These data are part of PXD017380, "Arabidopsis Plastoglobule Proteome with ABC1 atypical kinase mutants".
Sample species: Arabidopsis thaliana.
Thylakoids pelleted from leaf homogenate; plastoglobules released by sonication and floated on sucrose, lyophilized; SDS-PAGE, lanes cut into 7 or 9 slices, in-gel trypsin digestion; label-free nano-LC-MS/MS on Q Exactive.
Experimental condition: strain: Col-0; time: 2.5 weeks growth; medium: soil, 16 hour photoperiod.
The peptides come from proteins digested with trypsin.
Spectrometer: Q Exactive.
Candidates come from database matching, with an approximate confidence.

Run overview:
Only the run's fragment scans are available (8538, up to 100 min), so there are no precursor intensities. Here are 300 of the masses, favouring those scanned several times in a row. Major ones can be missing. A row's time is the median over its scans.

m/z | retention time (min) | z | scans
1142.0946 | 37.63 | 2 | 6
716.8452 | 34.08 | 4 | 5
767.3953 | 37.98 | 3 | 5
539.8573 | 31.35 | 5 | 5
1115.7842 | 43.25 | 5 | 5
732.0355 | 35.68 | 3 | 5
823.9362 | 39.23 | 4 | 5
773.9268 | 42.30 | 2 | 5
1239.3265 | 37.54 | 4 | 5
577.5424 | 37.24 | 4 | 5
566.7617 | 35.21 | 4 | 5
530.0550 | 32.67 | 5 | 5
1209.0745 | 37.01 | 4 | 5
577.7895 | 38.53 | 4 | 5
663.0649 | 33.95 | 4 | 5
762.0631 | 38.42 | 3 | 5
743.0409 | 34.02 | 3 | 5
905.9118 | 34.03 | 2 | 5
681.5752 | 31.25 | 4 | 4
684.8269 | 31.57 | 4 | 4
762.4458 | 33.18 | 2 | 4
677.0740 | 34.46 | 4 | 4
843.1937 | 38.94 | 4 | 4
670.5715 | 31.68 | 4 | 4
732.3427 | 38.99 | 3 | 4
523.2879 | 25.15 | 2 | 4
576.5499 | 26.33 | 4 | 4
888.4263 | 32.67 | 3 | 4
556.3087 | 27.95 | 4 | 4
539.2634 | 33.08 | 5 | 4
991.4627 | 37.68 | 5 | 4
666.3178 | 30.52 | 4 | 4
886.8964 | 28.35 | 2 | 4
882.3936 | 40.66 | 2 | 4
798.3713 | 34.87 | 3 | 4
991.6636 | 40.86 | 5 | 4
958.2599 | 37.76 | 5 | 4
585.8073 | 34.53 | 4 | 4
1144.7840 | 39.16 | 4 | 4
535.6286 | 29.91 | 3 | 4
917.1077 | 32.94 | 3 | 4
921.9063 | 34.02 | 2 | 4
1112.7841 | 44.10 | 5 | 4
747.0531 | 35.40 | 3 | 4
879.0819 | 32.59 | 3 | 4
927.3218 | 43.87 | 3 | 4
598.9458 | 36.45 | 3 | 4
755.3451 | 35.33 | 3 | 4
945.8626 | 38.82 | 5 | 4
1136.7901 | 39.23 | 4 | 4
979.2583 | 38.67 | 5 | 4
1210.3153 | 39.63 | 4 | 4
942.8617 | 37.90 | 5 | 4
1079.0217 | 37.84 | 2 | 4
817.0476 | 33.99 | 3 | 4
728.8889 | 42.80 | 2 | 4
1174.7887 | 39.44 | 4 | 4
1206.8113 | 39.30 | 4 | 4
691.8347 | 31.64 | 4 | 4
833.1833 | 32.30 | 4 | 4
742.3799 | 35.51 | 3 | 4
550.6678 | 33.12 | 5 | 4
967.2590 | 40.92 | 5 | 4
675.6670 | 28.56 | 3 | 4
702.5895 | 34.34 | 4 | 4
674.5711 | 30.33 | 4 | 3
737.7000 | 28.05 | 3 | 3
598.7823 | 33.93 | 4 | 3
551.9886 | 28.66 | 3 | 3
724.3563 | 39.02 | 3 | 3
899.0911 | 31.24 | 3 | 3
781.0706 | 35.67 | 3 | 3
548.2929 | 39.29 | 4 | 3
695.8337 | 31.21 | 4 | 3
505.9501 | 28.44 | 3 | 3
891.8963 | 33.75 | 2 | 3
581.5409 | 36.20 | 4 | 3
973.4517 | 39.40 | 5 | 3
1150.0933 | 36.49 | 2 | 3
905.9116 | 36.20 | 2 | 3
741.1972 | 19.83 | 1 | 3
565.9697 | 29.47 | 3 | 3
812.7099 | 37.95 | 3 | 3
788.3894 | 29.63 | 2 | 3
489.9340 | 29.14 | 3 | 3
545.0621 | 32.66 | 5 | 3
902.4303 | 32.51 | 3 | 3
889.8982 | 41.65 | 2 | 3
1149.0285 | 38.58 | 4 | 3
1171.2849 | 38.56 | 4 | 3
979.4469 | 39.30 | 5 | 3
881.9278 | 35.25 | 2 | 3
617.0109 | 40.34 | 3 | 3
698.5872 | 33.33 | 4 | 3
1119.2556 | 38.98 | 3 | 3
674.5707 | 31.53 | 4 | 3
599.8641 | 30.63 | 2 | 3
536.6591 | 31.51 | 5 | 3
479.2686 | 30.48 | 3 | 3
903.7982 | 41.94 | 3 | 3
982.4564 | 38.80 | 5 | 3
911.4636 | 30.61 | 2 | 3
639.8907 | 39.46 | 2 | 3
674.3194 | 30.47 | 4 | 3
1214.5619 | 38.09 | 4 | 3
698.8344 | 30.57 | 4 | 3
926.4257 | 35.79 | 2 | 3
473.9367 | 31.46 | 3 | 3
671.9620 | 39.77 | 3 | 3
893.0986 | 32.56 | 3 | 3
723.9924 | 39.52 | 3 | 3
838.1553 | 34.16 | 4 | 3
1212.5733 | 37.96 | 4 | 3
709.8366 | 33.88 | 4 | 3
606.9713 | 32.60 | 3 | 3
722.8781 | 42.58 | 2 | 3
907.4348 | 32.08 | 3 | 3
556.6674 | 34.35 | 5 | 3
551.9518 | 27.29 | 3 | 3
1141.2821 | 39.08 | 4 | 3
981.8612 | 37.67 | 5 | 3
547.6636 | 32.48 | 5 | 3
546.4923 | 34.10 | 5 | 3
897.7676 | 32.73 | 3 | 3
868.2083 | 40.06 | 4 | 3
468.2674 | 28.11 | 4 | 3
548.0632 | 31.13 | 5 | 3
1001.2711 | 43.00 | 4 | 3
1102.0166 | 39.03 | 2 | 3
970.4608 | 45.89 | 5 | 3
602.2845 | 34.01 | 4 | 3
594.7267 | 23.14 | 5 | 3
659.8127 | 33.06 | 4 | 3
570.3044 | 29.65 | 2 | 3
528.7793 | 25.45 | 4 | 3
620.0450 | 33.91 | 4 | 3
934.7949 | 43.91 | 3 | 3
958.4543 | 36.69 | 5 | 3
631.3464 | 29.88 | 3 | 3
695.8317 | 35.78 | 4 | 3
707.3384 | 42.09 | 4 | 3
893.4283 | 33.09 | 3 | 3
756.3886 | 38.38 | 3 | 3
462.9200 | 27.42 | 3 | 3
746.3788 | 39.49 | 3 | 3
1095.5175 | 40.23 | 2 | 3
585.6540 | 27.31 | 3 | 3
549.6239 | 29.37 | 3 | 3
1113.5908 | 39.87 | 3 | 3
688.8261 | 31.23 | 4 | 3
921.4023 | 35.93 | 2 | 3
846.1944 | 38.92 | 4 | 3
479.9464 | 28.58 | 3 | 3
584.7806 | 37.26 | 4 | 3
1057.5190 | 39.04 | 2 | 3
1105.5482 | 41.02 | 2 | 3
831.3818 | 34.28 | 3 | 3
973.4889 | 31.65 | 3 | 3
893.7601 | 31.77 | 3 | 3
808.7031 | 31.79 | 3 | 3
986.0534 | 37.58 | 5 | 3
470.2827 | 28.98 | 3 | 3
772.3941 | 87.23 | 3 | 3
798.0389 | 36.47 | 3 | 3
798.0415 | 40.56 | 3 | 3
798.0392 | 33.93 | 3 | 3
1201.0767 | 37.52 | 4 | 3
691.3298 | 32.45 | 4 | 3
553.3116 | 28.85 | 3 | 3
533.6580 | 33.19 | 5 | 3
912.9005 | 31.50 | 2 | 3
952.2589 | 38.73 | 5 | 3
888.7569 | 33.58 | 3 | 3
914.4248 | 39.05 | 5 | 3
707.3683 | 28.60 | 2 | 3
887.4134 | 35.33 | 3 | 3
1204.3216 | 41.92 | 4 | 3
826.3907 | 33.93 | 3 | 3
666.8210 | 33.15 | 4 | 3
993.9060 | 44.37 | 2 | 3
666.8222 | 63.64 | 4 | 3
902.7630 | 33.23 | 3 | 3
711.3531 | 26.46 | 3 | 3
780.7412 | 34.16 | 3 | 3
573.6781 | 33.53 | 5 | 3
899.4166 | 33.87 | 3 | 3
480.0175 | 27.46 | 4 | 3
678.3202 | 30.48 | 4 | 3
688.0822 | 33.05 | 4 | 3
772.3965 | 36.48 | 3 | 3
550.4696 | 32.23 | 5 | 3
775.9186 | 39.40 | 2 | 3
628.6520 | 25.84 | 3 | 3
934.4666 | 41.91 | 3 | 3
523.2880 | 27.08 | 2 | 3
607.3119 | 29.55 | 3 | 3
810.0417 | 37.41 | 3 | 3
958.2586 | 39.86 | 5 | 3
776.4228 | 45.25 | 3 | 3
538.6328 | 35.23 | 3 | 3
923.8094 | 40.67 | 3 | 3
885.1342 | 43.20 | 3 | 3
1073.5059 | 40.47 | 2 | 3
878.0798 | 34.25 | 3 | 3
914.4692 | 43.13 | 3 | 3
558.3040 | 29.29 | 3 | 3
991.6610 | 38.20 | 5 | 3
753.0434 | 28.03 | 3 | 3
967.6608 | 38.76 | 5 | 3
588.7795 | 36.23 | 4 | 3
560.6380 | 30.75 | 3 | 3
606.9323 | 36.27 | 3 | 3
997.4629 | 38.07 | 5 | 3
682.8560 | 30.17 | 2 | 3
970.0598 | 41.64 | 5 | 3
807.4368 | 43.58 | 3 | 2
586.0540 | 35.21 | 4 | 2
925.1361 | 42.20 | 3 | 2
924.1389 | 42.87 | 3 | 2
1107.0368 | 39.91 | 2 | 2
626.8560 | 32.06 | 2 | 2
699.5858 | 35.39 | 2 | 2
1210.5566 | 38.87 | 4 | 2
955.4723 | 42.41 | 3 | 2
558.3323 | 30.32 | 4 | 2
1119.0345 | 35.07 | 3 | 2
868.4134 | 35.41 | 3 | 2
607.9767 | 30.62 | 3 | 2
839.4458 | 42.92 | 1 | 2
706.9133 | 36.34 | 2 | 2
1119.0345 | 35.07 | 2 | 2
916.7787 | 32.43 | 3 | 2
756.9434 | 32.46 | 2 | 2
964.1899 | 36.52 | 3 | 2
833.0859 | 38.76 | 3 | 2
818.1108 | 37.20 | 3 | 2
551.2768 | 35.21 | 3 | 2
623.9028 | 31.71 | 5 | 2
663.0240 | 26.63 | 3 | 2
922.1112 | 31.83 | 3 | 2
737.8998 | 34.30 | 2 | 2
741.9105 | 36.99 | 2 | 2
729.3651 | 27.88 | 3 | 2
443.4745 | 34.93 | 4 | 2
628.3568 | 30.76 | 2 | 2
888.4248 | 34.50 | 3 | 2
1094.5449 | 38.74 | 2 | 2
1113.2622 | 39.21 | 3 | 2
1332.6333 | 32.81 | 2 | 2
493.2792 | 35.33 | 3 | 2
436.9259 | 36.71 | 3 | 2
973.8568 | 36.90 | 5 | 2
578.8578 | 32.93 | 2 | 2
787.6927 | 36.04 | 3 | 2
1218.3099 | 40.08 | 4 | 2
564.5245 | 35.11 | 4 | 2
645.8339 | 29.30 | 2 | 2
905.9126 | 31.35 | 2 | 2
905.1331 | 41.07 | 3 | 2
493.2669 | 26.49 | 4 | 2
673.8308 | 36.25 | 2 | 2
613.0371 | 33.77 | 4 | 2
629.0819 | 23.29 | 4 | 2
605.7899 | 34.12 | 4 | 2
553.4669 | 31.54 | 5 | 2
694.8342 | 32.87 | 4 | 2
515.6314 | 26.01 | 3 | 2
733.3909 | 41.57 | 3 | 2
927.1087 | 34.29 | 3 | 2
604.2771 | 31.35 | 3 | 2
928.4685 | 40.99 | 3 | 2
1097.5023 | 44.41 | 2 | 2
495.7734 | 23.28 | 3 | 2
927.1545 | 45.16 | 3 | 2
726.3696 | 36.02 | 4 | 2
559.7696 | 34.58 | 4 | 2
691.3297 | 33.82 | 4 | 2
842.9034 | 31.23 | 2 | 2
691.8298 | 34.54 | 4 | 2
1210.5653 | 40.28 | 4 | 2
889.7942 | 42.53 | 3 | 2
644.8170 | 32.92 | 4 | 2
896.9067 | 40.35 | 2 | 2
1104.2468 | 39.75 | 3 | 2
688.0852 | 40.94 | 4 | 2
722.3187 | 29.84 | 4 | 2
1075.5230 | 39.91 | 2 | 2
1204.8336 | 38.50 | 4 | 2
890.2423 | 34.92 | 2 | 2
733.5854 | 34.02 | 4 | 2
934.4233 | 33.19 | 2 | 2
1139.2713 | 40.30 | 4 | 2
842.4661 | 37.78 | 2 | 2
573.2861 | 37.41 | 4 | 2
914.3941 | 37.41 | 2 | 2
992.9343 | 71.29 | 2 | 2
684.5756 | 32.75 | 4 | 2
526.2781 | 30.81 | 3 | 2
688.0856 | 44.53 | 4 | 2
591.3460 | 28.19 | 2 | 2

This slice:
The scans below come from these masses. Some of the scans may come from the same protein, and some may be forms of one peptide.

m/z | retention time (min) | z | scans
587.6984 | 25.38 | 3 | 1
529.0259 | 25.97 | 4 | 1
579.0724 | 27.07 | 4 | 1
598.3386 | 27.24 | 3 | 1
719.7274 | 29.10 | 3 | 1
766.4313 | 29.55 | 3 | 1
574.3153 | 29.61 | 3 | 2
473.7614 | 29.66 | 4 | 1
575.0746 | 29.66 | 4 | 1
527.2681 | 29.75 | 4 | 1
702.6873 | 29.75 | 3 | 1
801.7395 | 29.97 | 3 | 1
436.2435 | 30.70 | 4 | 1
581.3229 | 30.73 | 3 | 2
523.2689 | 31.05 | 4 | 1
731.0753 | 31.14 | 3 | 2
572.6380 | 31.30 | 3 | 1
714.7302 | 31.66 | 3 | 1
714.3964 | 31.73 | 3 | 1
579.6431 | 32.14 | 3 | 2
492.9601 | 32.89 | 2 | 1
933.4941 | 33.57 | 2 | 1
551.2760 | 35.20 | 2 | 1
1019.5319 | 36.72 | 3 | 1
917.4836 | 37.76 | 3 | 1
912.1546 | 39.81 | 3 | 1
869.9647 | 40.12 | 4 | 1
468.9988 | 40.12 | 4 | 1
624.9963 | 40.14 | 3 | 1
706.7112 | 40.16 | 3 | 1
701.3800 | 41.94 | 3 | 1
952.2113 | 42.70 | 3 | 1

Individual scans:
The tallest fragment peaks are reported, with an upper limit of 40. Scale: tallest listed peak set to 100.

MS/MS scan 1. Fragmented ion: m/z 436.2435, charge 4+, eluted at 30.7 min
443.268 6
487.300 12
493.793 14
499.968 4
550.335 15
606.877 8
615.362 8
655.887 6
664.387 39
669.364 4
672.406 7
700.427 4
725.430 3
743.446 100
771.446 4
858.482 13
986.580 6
ID: DEGIDLLKDKQALQR (near certain)
Fragment assignments: {"443.268": "y11(3+)", "487.300": "y4", "493.793": "y8(2+)", "499.968": "y13(3+)", "550.335": "y9(2+)", "606.877": "y10(2+)", "615.362": "y5", "664.387": "y11(2+)", "858.482": "y7", "986.580": "y8"}

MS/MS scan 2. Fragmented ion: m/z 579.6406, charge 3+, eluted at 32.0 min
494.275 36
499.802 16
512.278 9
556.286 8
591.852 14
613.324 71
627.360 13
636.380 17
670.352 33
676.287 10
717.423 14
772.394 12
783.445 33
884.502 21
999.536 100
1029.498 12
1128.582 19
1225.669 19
ID: QAVVNPEN(+0.98)TFFSVKR (very likely)
Fragment assignments: {"494.275": "b5-H2O", "512.278": "b5", "556.286": "y9-NH3(2+)", "613.324": "y10(2+)", "636.380": "y5", "783.445": "y6", "884.502": "y7", "999.536": "y8", "1128.582": "y9"}

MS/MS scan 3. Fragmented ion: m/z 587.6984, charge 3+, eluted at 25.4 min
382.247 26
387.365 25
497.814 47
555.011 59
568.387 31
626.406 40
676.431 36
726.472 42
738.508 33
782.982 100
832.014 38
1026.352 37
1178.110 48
ID: VPNVTDVGLKPRPIKK (very likely)
Fragment assignments: {"568.387": "y10(2+)", "676.431": "y12(2+)", "738.508": "y6", "782.982": "y14(2+)"}

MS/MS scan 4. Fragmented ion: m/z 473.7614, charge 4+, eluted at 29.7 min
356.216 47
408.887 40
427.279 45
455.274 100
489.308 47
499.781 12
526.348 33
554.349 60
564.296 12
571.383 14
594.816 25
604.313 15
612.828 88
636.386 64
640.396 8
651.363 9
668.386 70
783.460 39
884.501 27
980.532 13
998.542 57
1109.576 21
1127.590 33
Against scan 2, this peptide measures about 155.12 Da heavier. Recurring here: that scan's y5, y6 and y7.
ID: RQAVVNPENTFFSVKR (near certain)
Fragment assignments: {"408.887": "y10(3+)", "427.279": "a4", "455.274": "b4", "489.308": "y4", "499.781": "y8(2+)", "526.348": "a5", "554.349": "b5", "564.296": "y9(2+)", "604.313": "y10-NH3(2+)", "612.828": "y10(2+)", "636.386": "y5", "640.396": "a6", "651.363": "b6-NH3", "668.386": "b6", "783.460": "y6", "884.501": "y7", "980.532": "y8-H2O", "998.542": "y8", "1109.576": "b10", "1127.590": "y9"}

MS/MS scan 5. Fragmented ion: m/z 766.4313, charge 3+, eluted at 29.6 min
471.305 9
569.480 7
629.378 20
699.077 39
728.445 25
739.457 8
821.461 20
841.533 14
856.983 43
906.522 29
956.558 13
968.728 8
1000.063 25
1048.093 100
ID: TTPSVVAMNQKGELLVGTPAKR (very likely)
Fragment assignments: {"471.305": "y4", "629.378": "y6", "728.445": "y7", "821.461": "y15(2+)", "841.533": "y8", "856.983": "y16(2+)", "906.522": "y17(2+)", "1048.093": "y20(2+)"}

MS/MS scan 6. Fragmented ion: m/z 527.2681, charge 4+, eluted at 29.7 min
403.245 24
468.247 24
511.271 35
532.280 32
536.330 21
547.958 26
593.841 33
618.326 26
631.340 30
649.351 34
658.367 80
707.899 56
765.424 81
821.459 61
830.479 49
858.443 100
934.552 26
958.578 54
ID: TAM(+15.99)AGEDVEDIKAKVEAANK (near certain)
Fragment assignments: {"511.271": "prec-CH4SO(4+)", "532.280": "y5", "536.330": "y10(2+)", "593.841": "y11(2+)", "631.340": "y6", "649.351": "y12-H2O(2+)", "658.367": "y12(2+)", "707.899": "y13(2+)", "765.424": "y14(2+)", "830.479": "y8", "858.443": "y16(2+)", "958.578": "y9"}

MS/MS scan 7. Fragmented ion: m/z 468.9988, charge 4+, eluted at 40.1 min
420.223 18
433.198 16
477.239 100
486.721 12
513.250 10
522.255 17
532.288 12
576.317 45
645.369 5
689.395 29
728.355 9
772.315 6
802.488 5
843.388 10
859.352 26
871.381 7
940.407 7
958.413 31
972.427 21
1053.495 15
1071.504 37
ID: LSFKDIDEVILVGGSTR + an aluminium ion in place of three protons (+23.958 Da) (site open) (very likely)
Fragment assignments: {"420.223": "y4", "477.239": "y5", "486.721": "b8(2+)", "576.317": "y6", "689.395": "y7", "728.355": "b6", "802.488": "y8", "843.388": "b7", "972.427": "b8", "1053.495": "b9-H2O", "1071.504": "b9"}

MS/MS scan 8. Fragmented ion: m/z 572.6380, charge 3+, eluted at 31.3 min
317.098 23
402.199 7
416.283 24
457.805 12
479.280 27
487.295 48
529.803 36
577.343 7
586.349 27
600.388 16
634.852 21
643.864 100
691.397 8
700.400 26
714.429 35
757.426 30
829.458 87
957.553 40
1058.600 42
ID: SDNIDLTKDNLALQR (near certain)
Fragment assignments: {"479.280": "y8(2+)", "487.295": "y4", "529.803": "y9(2+)", "577.343": "y10-H2O(2+)", "586.349": "y10(2+)", "600.388": "y5", "634.852": "y11-H2O(2+)", "643.864": "y11(2+)", "691.397": "y12-H2O(2+)", "700.400": "y12(2+)", "714.429": "y6", "757.426": "y13(2+)", "829.458": "y7", "957.553": "y8", "1058.600": "y9"}

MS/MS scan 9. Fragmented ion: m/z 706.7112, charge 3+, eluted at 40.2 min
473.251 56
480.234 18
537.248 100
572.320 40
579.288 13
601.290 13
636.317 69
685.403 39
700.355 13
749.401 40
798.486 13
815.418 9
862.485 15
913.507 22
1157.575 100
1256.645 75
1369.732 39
ID: DAGVTIKEVDEVLLVGGM(+15.99)TR (very likely)
Fragment assignments: {"473.251": "y5-CH4SO", "537.248": "y5", "572.320": "y6-CH4SO", "579.288": "b11(2+)", "636.317": "y6", "685.403": "y7-CH4SO", "749.401": "y7", "798.486": "y8-CH4SO", "862.485": "y8", "913.507": "b9", "1157.575": "b11", "1256.645": "b12", "1369.732": "b13"}

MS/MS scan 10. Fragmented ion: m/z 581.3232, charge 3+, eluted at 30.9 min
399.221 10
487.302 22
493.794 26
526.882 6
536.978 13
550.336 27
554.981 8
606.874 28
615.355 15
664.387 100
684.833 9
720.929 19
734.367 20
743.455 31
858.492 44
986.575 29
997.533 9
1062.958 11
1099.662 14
Same neutral mass as scan 1, at another charge and at about the same time. Recurring here: scan 1's y4, y5, y7, y8, y8(2+), y9(2+), y10(2+) and y11(2+).
ID: DEGIDLLKDKQALQR (near certain)
Fragment assignments: {"487.302": "y4", "493.794": "y8(2+)", "550.336": "y9(2+)", "606.874": "y10(2+)", "615.355": "y5", "664.387": "y11(2+)", "720.929": "y12(2+)", "743.455": "y6", "858.492": "y7", "986.575": "y8", "1099.662": "y9"}

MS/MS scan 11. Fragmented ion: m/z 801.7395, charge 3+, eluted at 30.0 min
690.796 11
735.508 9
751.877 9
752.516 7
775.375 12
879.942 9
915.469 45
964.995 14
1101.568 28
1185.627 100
ID: TTNSAVAAMEGGKPTIVTNAEGQR (toss-up)
Fragment assignments: {"775.375": "y7", "879.942": "y17(2+)", "915.469": "y18(2+)", "964.995": "y19(2+)", "1185.627": "y11"}

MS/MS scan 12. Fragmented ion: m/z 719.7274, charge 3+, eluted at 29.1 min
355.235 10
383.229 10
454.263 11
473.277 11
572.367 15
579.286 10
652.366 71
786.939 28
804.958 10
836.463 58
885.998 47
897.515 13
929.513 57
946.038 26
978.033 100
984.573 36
Against scan 5, the neutral mass is about 140.11 Da lighter. Shifted by that mass, divided by the ion's charge: scan 5's y16(2+) to 786.939 (y15(2+) here), y17(2+) to 836.463 (y16(2+) here), y20(2+) to 978.033 (y19(2+) here).
ID: TTPSVVAM(+15.99)NQKGELLVGTPAK (very likely)
Fragment assignments: {"383.229": "int. PSVV", "473.277": "y5", "652.366": "y19(3+)", "786.939": "y15(2+)", "836.463": "y16(2+)", "885.998": "y17(2+)", "897.515": "y18-CH4SO(2+)", "929.513": "y18(2+)", "946.038": "y19-CH4SO(2+)", "978.033": "y19(2+)", "984.573": "y10"}

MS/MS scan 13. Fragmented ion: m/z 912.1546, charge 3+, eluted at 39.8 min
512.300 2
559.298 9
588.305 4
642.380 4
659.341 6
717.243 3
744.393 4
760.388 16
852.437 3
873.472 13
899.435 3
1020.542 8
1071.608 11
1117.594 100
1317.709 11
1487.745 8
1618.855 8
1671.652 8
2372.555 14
ID: AKIELSSLTQTNMSLPFITATADGPK (very likely)
Fragment assignments: {"559.298": "y11(2+)", "588.305": "y6", "642.380": "b6", "659.341": "y7", "760.388": "y8", "873.472": "y9", "1020.542": "y10", "1071.608": "b10", "1117.594": "y11", "1317.709": "y13", "1487.745": "b14-NH3"}

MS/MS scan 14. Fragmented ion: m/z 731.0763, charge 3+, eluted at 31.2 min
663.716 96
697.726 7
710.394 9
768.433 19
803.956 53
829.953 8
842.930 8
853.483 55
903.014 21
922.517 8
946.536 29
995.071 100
ID: TTPSVVAYTKSGDRLVGQIAK (very likely)
Fragment assignments: {"768.433": "y14(2+)", "803.956": "y15(2+)", "829.953": "b16-NH3(2+)", "853.483": "y16(2+)", "903.014": "y17(2+)", "946.536": "y18(2+)", "995.071": "y19(2+)"}

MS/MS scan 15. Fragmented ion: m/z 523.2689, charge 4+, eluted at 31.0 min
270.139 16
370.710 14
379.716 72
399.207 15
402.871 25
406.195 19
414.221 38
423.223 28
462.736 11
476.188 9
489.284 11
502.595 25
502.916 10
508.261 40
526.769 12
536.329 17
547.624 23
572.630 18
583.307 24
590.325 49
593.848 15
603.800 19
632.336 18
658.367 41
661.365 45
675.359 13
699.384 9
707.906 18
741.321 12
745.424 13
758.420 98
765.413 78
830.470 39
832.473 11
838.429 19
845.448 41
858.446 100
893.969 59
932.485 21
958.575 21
Compared with scan 6, this peptide measures about 16.00 Da lighter. The peaks in common include scan 6's y8, y9, y10(2+), y11(2+), y12(2+), y13(2+), y14(2+) and y16(2+).
ID: TAMAGEDVEDIKAKVEAANK (very likely)
Fragment assignments: {"536.329": "y10(2+)", "572.630": "y16(3+)", "593.848": "y11(2+)", "658.367": "y12(2+)", "699.384": "y13-NH3(2+)", "707.906": "y13(2+)", "765.413": "y14(2+)", "830.470": "y8", "858.446": "y16(2+)", "893.969": "y17(2+)", "958.575": "y9"}

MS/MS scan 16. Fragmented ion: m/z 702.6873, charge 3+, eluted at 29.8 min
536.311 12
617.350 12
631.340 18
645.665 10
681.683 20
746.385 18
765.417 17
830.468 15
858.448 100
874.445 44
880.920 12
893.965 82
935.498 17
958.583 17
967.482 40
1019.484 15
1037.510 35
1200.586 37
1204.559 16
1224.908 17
The same neutral mass as scan 6, in a different charge state and at about the same time. Shared peaks include that scan's y6, y8, y9, y14(2+) and y16(2+).
ID: TAM(+15.99)AGEDVEDIKAKVEAANK (very likely)
Fragment assignments: {"631.340": "y6", "765.417": "y14(2+)", "830.468": "y8", "858.448": "y16(2+)", "893.965": "y17(2+)", "958.583": "y9", "967.482": "y18(2+)"}

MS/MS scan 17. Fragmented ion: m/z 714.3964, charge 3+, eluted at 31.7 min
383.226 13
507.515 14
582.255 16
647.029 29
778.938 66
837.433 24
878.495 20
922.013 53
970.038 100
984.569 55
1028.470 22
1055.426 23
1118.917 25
Relative to scan 12, this peptide measures about 15.99 Da lighter. The peaks in common include scan 12's y10. Moved by the same mass, divided by the ion's charge: scan 12's y15(2+) to 778.938, y19(2+) to 970.038, y19(3+) to 647.029.
ID: TTPSVVAMNQKGELLVGTPAK (toss-up)
Fragment assignments: {"383.226": "int. PSVV", "647.029": "y19(3+)", "778.938": "y15(2+)", "970.038": "y19(2+)", "984.569": "y10"}

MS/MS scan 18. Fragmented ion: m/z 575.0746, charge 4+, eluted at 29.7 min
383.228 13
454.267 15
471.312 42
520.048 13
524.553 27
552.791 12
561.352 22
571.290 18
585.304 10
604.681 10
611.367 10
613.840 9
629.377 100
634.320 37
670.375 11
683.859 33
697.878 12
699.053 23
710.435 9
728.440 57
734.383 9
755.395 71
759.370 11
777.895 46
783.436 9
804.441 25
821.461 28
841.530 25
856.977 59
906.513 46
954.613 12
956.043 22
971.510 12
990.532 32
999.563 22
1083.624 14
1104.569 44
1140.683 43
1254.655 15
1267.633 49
The same neutral mass as scan 5, in a different charge state and at about the same time. The peaks in common include scan 5's y4, y6, y7, y8, y15(2+), y16(2+) and y17(2+).
ID: TTPSVVAMNQKGELLVGTPAKR (near certain)
Fragment assignments: {"383.228": "int. PSVV", "454.267": "int. PSVVA", "471.312": "y4", "524.553": "y20(4+)", "585.304": "int. PSVVAM", "604.681": "y17(3+)", "611.367": "y6-H2O", "629.377": "y6", "699.053": "y20(3+)", "710.435": "y7-H2O", "728.440": "y7", "821.461": "y15(2+)", "841.530": "y8", "856.977": "y16(2+)", "906.513": "y17(2+)", "954.613": "y9", "956.043": "y18(2+)", "999.563": "y19(2+)", "1140.683": "y11"}

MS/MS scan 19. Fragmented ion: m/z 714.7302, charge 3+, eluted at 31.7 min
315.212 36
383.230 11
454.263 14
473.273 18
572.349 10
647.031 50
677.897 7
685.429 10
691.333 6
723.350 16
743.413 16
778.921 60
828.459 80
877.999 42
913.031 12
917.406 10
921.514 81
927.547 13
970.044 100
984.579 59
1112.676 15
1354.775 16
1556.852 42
ID: TTPSVVAMNQKGELLVGTPAK selected as M+1 (near certain)
Fragment assignments: {"383.230": "int. PSVV", "473.273": "y5", "572.349": "y6", "647.031": "y19(3+)", "677.897": "y13(2+)", "685.429": "y7", "743.413": "y14(2+)", "778.921": "y15(2+)", "828.459": "y16(2+)", "877.999": "y17(2+)", "921.514": "y18(2+)", "927.547": "y9", "970.044": "y19(2+)", "984.579": "y10", "1112.676": "y11", "1354.775": "y13", "1556.852": "y15"}

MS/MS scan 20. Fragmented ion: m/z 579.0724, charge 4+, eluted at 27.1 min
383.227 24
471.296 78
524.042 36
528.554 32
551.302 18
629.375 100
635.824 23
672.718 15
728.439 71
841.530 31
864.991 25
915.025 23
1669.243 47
Against scan 5, this peptide measures about 15.99 Da heavier. Shared peaks include scan 5's y4, y6, y7 and y8. Shifted by that mass, divided by the ion's charge: scan 5's y16(2+) to 864.991.
ID: TTPSVVAM(+15.99)NQKGELLVGTPAKR (toss-up)
Fragment assignments: {"383.227": "int. PSVV", "471.296": "y4", "629.375": "y6", "728.439": "y7", "841.530": "y8", "864.991": "y16(2+)"}

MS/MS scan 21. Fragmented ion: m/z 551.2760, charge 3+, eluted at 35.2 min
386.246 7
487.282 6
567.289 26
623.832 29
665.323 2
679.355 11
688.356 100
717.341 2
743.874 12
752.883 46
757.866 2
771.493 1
ID: FEELC(+57.02)SDLLDRVR (near certain)
Fragment assignments: {"386.246": "y6(2+)", "487.282": "y8(2+)", "567.289": "y9(2+)", "623.832": "y10(2+)", "679.355": "y11-H2O(2+)", "688.356": "y11(2+)", "743.874": "y12-H2O(2+)", "752.883": "y12(2+)", "771.493": "y6"}

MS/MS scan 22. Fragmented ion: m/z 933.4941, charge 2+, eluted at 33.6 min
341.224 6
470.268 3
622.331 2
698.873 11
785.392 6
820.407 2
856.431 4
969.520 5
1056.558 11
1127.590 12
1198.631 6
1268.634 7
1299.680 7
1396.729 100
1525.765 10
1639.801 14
ID: IINEPTAASLAYGFDRK (near certain)
Fragment assignments: {"341.224": "b3", "470.268": "b4", "622.331": "y5", "698.873": "y13(2+)", "785.392": "y6", "820.407": "y15(2+)", "856.431": "y7", "969.520": "y8", "1056.558": "y9", "1127.590": "y10", "1198.631": "y11", "1299.680": "y12", "1396.729": "y13", "1525.765": "y14", "1639.801": "y15"}

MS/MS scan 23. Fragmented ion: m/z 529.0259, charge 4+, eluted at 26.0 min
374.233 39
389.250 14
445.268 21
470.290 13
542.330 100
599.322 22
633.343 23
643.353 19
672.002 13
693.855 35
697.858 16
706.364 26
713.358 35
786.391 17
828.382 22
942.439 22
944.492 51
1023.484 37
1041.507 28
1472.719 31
ID: VVRDENN(+0.98)NVKLEC(+57.02)PAINK (very likely)
Fragment assignments: {"374.233": "y3", "445.268": "y4", "542.330": "y5", "599.322": "b5", "643.353": "y11(2+)", "672.002": "y17(3+)", "697.858": "b12-NH3(2+)", "706.364": "b12(2+)", "713.358": "b6", "786.391": "b13(2+)", "828.382": "b7", "942.439": "b8", "944.492": "y8", "1023.484": "b9-H2O", "1041.507": "b9"}

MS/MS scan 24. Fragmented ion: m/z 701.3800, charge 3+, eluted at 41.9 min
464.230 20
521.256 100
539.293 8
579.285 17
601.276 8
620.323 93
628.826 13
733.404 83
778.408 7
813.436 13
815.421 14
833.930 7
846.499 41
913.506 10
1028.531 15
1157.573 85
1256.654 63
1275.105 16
Compared with scan 9, the neutral mass is about 15.99 Da lighter. Shared peaks include scan 9's b9, b11, b11(2+) and b12. Shifted by that mass: that scan's y5 to 521.256, y6 to 620.323, y7 to 733.404, y8 to 846.499.
ID: DAGVTIKEVDEVLLVGGMTR (very likely)
Fragment assignments: {"464.230": "y4", "521.256": "y5", "539.293": "b6-H2O", "579.285": "b11(2+)", "620.323": "y6", "628.826": "b12(2+)", "733.404": "y7", "846.499": "y8", "913.506": "b9", "1028.531": "b10", "1157.573": "b11", "1256.654": "b12"}

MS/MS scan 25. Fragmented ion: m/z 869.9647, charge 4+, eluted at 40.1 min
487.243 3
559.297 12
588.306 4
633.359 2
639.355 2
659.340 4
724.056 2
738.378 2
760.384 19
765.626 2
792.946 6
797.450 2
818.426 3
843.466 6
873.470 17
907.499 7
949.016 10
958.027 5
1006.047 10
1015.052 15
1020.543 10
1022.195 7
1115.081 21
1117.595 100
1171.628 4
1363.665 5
Relative to scan 13, the neutral mass is about 742.39 Da heavier. Recurring here: that scan's y6, y7, y8, y9, y10, y11 and y11(2+).
ID: LTEAAEKAKIELSSLTQTNMSLPFITATADGPK (very likely)
Fragment assignments: {"487.243": "y5", "559.297": "y11(2+)", "588.306": "y6", "659.340": "y7", "760.384": "y8", "792.946": "b15(2+)", "843.466": "b16(2+)", "873.470": "y9", "907.499": "b17(2+)", "949.016": "b18-H2O(2+)", "958.027": "b18(2+)", "1006.047": "b19-H2O(2+)", "1015.052": "b19(2+)", "1020.543": "y10", "1115.081": "b21-H2O(2+)", "1117.595": "y11", "1171.628": "b22-H2O(2+)"}

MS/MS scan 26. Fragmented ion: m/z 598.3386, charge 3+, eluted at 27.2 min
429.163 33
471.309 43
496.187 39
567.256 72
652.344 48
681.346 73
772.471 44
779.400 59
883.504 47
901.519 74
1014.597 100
ID: SHVENIVIENGKAVGVK (very likely)
Fragment assignments: {"567.256": "b5", "652.344": "b12-NH3(2+)", "772.471": "y8", "779.400": "b7", "883.504": "y9-H2O", "901.519": "y9", "1014.597": "y10"}

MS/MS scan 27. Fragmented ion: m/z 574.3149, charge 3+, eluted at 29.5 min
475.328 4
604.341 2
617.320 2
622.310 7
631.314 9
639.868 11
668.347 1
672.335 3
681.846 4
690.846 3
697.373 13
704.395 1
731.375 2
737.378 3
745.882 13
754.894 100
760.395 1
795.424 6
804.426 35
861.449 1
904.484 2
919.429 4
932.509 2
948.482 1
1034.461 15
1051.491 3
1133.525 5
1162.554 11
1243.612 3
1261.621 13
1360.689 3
ID: LVDDASRFLNDKVTK (near certain)
Fragment assignments: {"475.328": "y4", "604.341": "y10(2+)", "639.868": "y11(2+)", "697.373": "y12(2+)", "704.395": "y6", "737.378": "b13(2+)", "745.882": "y13-H2O(2+)", "754.894": "y13(2+)", "795.424": "y14-H2O(2+)", "804.426": "y14(2+)"}

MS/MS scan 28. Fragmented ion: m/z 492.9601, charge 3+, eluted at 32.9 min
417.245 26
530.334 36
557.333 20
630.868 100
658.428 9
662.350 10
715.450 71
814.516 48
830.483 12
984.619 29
ID: SKFEGLVGKLIER selected as M+1 (near certain)
Fragment assignments: {"417.245": "y3", "530.334": "y4", "557.333": "y10(2+)", "630.868": "y11(2+)", "658.428": "y5", "662.350": "b6", "715.450": "y6", "814.516": "y7", "984.619": "y9"}

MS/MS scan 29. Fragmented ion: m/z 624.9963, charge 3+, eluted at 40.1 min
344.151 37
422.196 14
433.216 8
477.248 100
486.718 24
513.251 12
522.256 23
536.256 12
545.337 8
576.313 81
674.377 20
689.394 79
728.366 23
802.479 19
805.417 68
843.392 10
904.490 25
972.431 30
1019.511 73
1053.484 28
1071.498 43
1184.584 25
ID: LSFKDIDEVILVGGSTR with an aluminium ion in place of three protons (+23.958 Da) (unlocalised) (toss-up)
Fragment assignments: {"422.196": "b7(2+)", "477.248": "y5", "486.718": "b8(2+)", "536.256": "b9(2+)", "576.313": "y6", "689.394": "y7", "728.366": "b6", "802.479": "y8", "843.392": "b7", "972.431": "b8", "1053.484": "b9-H2O", "1071.498": "b9", "1184.584": "b10"}

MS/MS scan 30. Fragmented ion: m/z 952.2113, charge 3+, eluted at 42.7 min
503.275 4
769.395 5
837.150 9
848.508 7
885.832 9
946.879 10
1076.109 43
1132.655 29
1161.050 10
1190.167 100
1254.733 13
ID: LSFKDIDEVILVGGSTRIPAVQELVR (toss-up)
Fragment assignments: {"1076.109": "y20(2+)", "1132.655": "y21(2+)", "1190.167": "y22(2+)"}

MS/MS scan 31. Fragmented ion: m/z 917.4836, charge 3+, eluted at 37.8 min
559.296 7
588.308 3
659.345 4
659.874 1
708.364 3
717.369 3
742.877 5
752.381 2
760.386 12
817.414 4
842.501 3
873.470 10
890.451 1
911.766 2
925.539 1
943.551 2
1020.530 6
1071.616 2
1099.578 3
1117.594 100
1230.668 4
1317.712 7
Relative to scan 13, this peptide measures about 15.99 Da heavier. The peaks in common include scan 13's y6, y7, y8, y9, y10, y11, y11(2+) and y13.
ID: AKIELSSLTQTNM(+15.99)SLPFITATADGPK (very likely)
Fragment assignments: {"559.296": "y11(2+)", "588.308": "y6", "659.345": "y7", "708.364": "b13-H2O(2+)", "717.369": "b13(2+)", "752.381": "b14-NH3(2+)", "760.386": "y8", "817.414": "b15(2+)", "842.501": "b8", "873.470": "y9", "925.539": "b9-H2O", "943.551": "b9", "1020.530": "y10", "1071.616": "b10", "1099.578": "y11-H2O", "1117.594": "y11", "1230.668": "y12", "1317.712": "y13"}

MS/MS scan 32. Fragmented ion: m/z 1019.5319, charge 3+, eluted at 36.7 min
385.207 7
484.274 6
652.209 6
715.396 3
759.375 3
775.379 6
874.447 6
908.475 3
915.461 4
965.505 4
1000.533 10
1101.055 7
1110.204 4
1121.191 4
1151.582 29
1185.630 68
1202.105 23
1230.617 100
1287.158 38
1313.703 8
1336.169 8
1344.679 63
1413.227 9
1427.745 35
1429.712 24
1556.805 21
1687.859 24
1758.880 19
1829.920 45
ID: VVGIDLGTTNSAVAAMEGGKPTIVTNAEGQR (near certain)
Fragment assignments: {"385.207": "int. VGID", "484.274": "b5", "775.379": "y7", "874.447": "y8", "915.461": "y18(2+)", "1000.533": "y20(2+)", "1101.055": "y22(2+)", "1151.582": "y23(2+)", "1185.630": "y11", "1202.105": "y24(2+)", "1230.617": "y25(2+)", "1287.158": "y26(2+)", "1313.703": "y12", "1336.169": "y27-NH3(2+)", "1344.679": "y27(2+)", "1427.745": "y14", "1429.712": "y29(2+)", "1556.805": "y15", "1687.859": "y16", "1758.880": "y17", "1829.920": "y18"}

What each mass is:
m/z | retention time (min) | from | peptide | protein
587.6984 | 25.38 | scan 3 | VPNVTDVGLKPRPIKK | AIM1
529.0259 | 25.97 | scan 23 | VVRDENN(+0.98)NVKLEC(+57.02)PAINK | HSP70-6
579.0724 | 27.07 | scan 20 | TTPSVVAM(+15.99)NQKGELLVGTPAKR (uncertain) | HSP70-9, if the peptide is right
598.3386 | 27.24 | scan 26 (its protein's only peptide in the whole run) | SHVENIVIENGKAVGVK | T8L23.23 (rests on one peptide)
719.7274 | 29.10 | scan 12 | TTPSVVAM(+15.99)NQKGELLVGTPAK | HSP70-9
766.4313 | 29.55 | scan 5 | TTPSVVAMNQKGELLVGTPAKR | HSP70-9
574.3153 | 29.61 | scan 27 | LVDDASRFLNDKVTK | HSP70-6 (or a close relative)
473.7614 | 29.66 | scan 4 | RQAVVNPENTFFSVKR | HSP70-6 (or a close relative)
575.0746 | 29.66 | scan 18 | TTPSVVAMNQKGELLVGTPAKR | HSP70-9
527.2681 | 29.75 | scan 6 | TAM(+15.99)AGEDVEDIKAKVEAANK | HSP70-9
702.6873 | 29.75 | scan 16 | TAM(+15.99)AGEDVEDIKAKVEAANK | HSP70-9
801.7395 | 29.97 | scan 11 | TTNSAVAAMEGGKPTIVTNAEGQR (uncertain) | HSP70-6 (or a close relative), if the peptide is right
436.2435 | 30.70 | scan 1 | DEGIDLLKDKQALQR | HSP70-6 (or a close relative)
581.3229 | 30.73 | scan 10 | DEGIDLLKDKQALQR | HSP70-6 (or a close relative)
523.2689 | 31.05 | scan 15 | TAMAGEDVEDIKAKVEAANK | HSP70-9
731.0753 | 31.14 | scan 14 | TTPSVVAYTKSGDRLVGQIAK | HSP70-6
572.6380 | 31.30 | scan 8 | SDNIDLTKDNLALQR | HSP70-9
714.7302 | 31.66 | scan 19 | TTPSVVAMNQKGELLVGTPAK selected as M+1 | HSP70-9
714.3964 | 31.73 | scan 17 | TTPSVVAMNQKGELLVGTPAK (uncertain) | HSP70-9, if the peptide is right
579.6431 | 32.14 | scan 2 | QAVVNPEN(+0.98)TFFSVKR | HSP70-6 (or a close relative)
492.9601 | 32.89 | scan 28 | SKFEGLVGKLIER selected as M+1 | HSP70-9
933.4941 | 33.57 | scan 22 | IINEPTAASLAYGFDRK | HSP70-6
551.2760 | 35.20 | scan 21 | FEELC(+57.02)SDLLDRVR | HSP70-6 (or a close relative)
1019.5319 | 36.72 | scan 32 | VVGIDLGTTNSAVAAMEGGKPTIVTNAEGQR | HSP70-6 (or a close relative)
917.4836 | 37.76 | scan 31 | AKIELSSLTQTNM(+15.99)SLPFITATADGPK | HSP70-6 (or a close relative)
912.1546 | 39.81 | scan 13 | AKIELSSLTQTNMSLPFITATADGPK | HSP70-6 (or a close relative)
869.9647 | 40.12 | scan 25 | LTEAAEKAKIELSSLTQTNMSLPFITATADGPK | HSP70-6 (or a close relative)
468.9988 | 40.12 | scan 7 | LSFKDIDEVILVGGSTR, carrying an aluminium ion in place of three protons (+23.958 Da) at an undetermined site | HSP70-6 (or a close relative)
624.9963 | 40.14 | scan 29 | LSFKDIDEVILVGGSTR and an aluminium ion in place of three protons (+23.958 Da), position not fixed by the fragments (only a guess) | HSP70-6 (or a close relative), if the peptide is right
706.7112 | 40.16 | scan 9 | DAGVTIKEVDEVLLVGGM(+15.99)TR | HSP70-9
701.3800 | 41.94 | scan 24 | DAGVTIKEVDEVLLVGGMTR | HSP70-9
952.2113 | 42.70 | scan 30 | LSFKDIDEVILVGGSTRIPAVQELVR (uncertain) | HSP70-6, if the peptide is right

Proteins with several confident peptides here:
- Scans 1, 2, 4, 7, 10, 13, 14, 21, 22, 23, 25, 27, 31 and 32: 12 peptides of Heat shock 70 kDa protein 6, chloroplastic (HSP70-6, Q9STW6). These scans cover residues 80-147, 167-184, 199-213, 244-260, 318-365, 376-388 and 400-416 of its 718 residues. 9 of the peptides could also come from a close relative. Scans 11, 29 and 30 may belong here too.
- Scans 5, 6, 8, 9, 12, 15, 16, 18, 19, 24 and 28: 6 peptides of Heat shock 70 kDa protein 9, mitochondrial (HSP70-9, Q8GUM2). These scans cover residues 85-106, 291-305, 347-359, 370-389 and 618-637 of its 682 residues. Scans 17 and 20 may belong here too.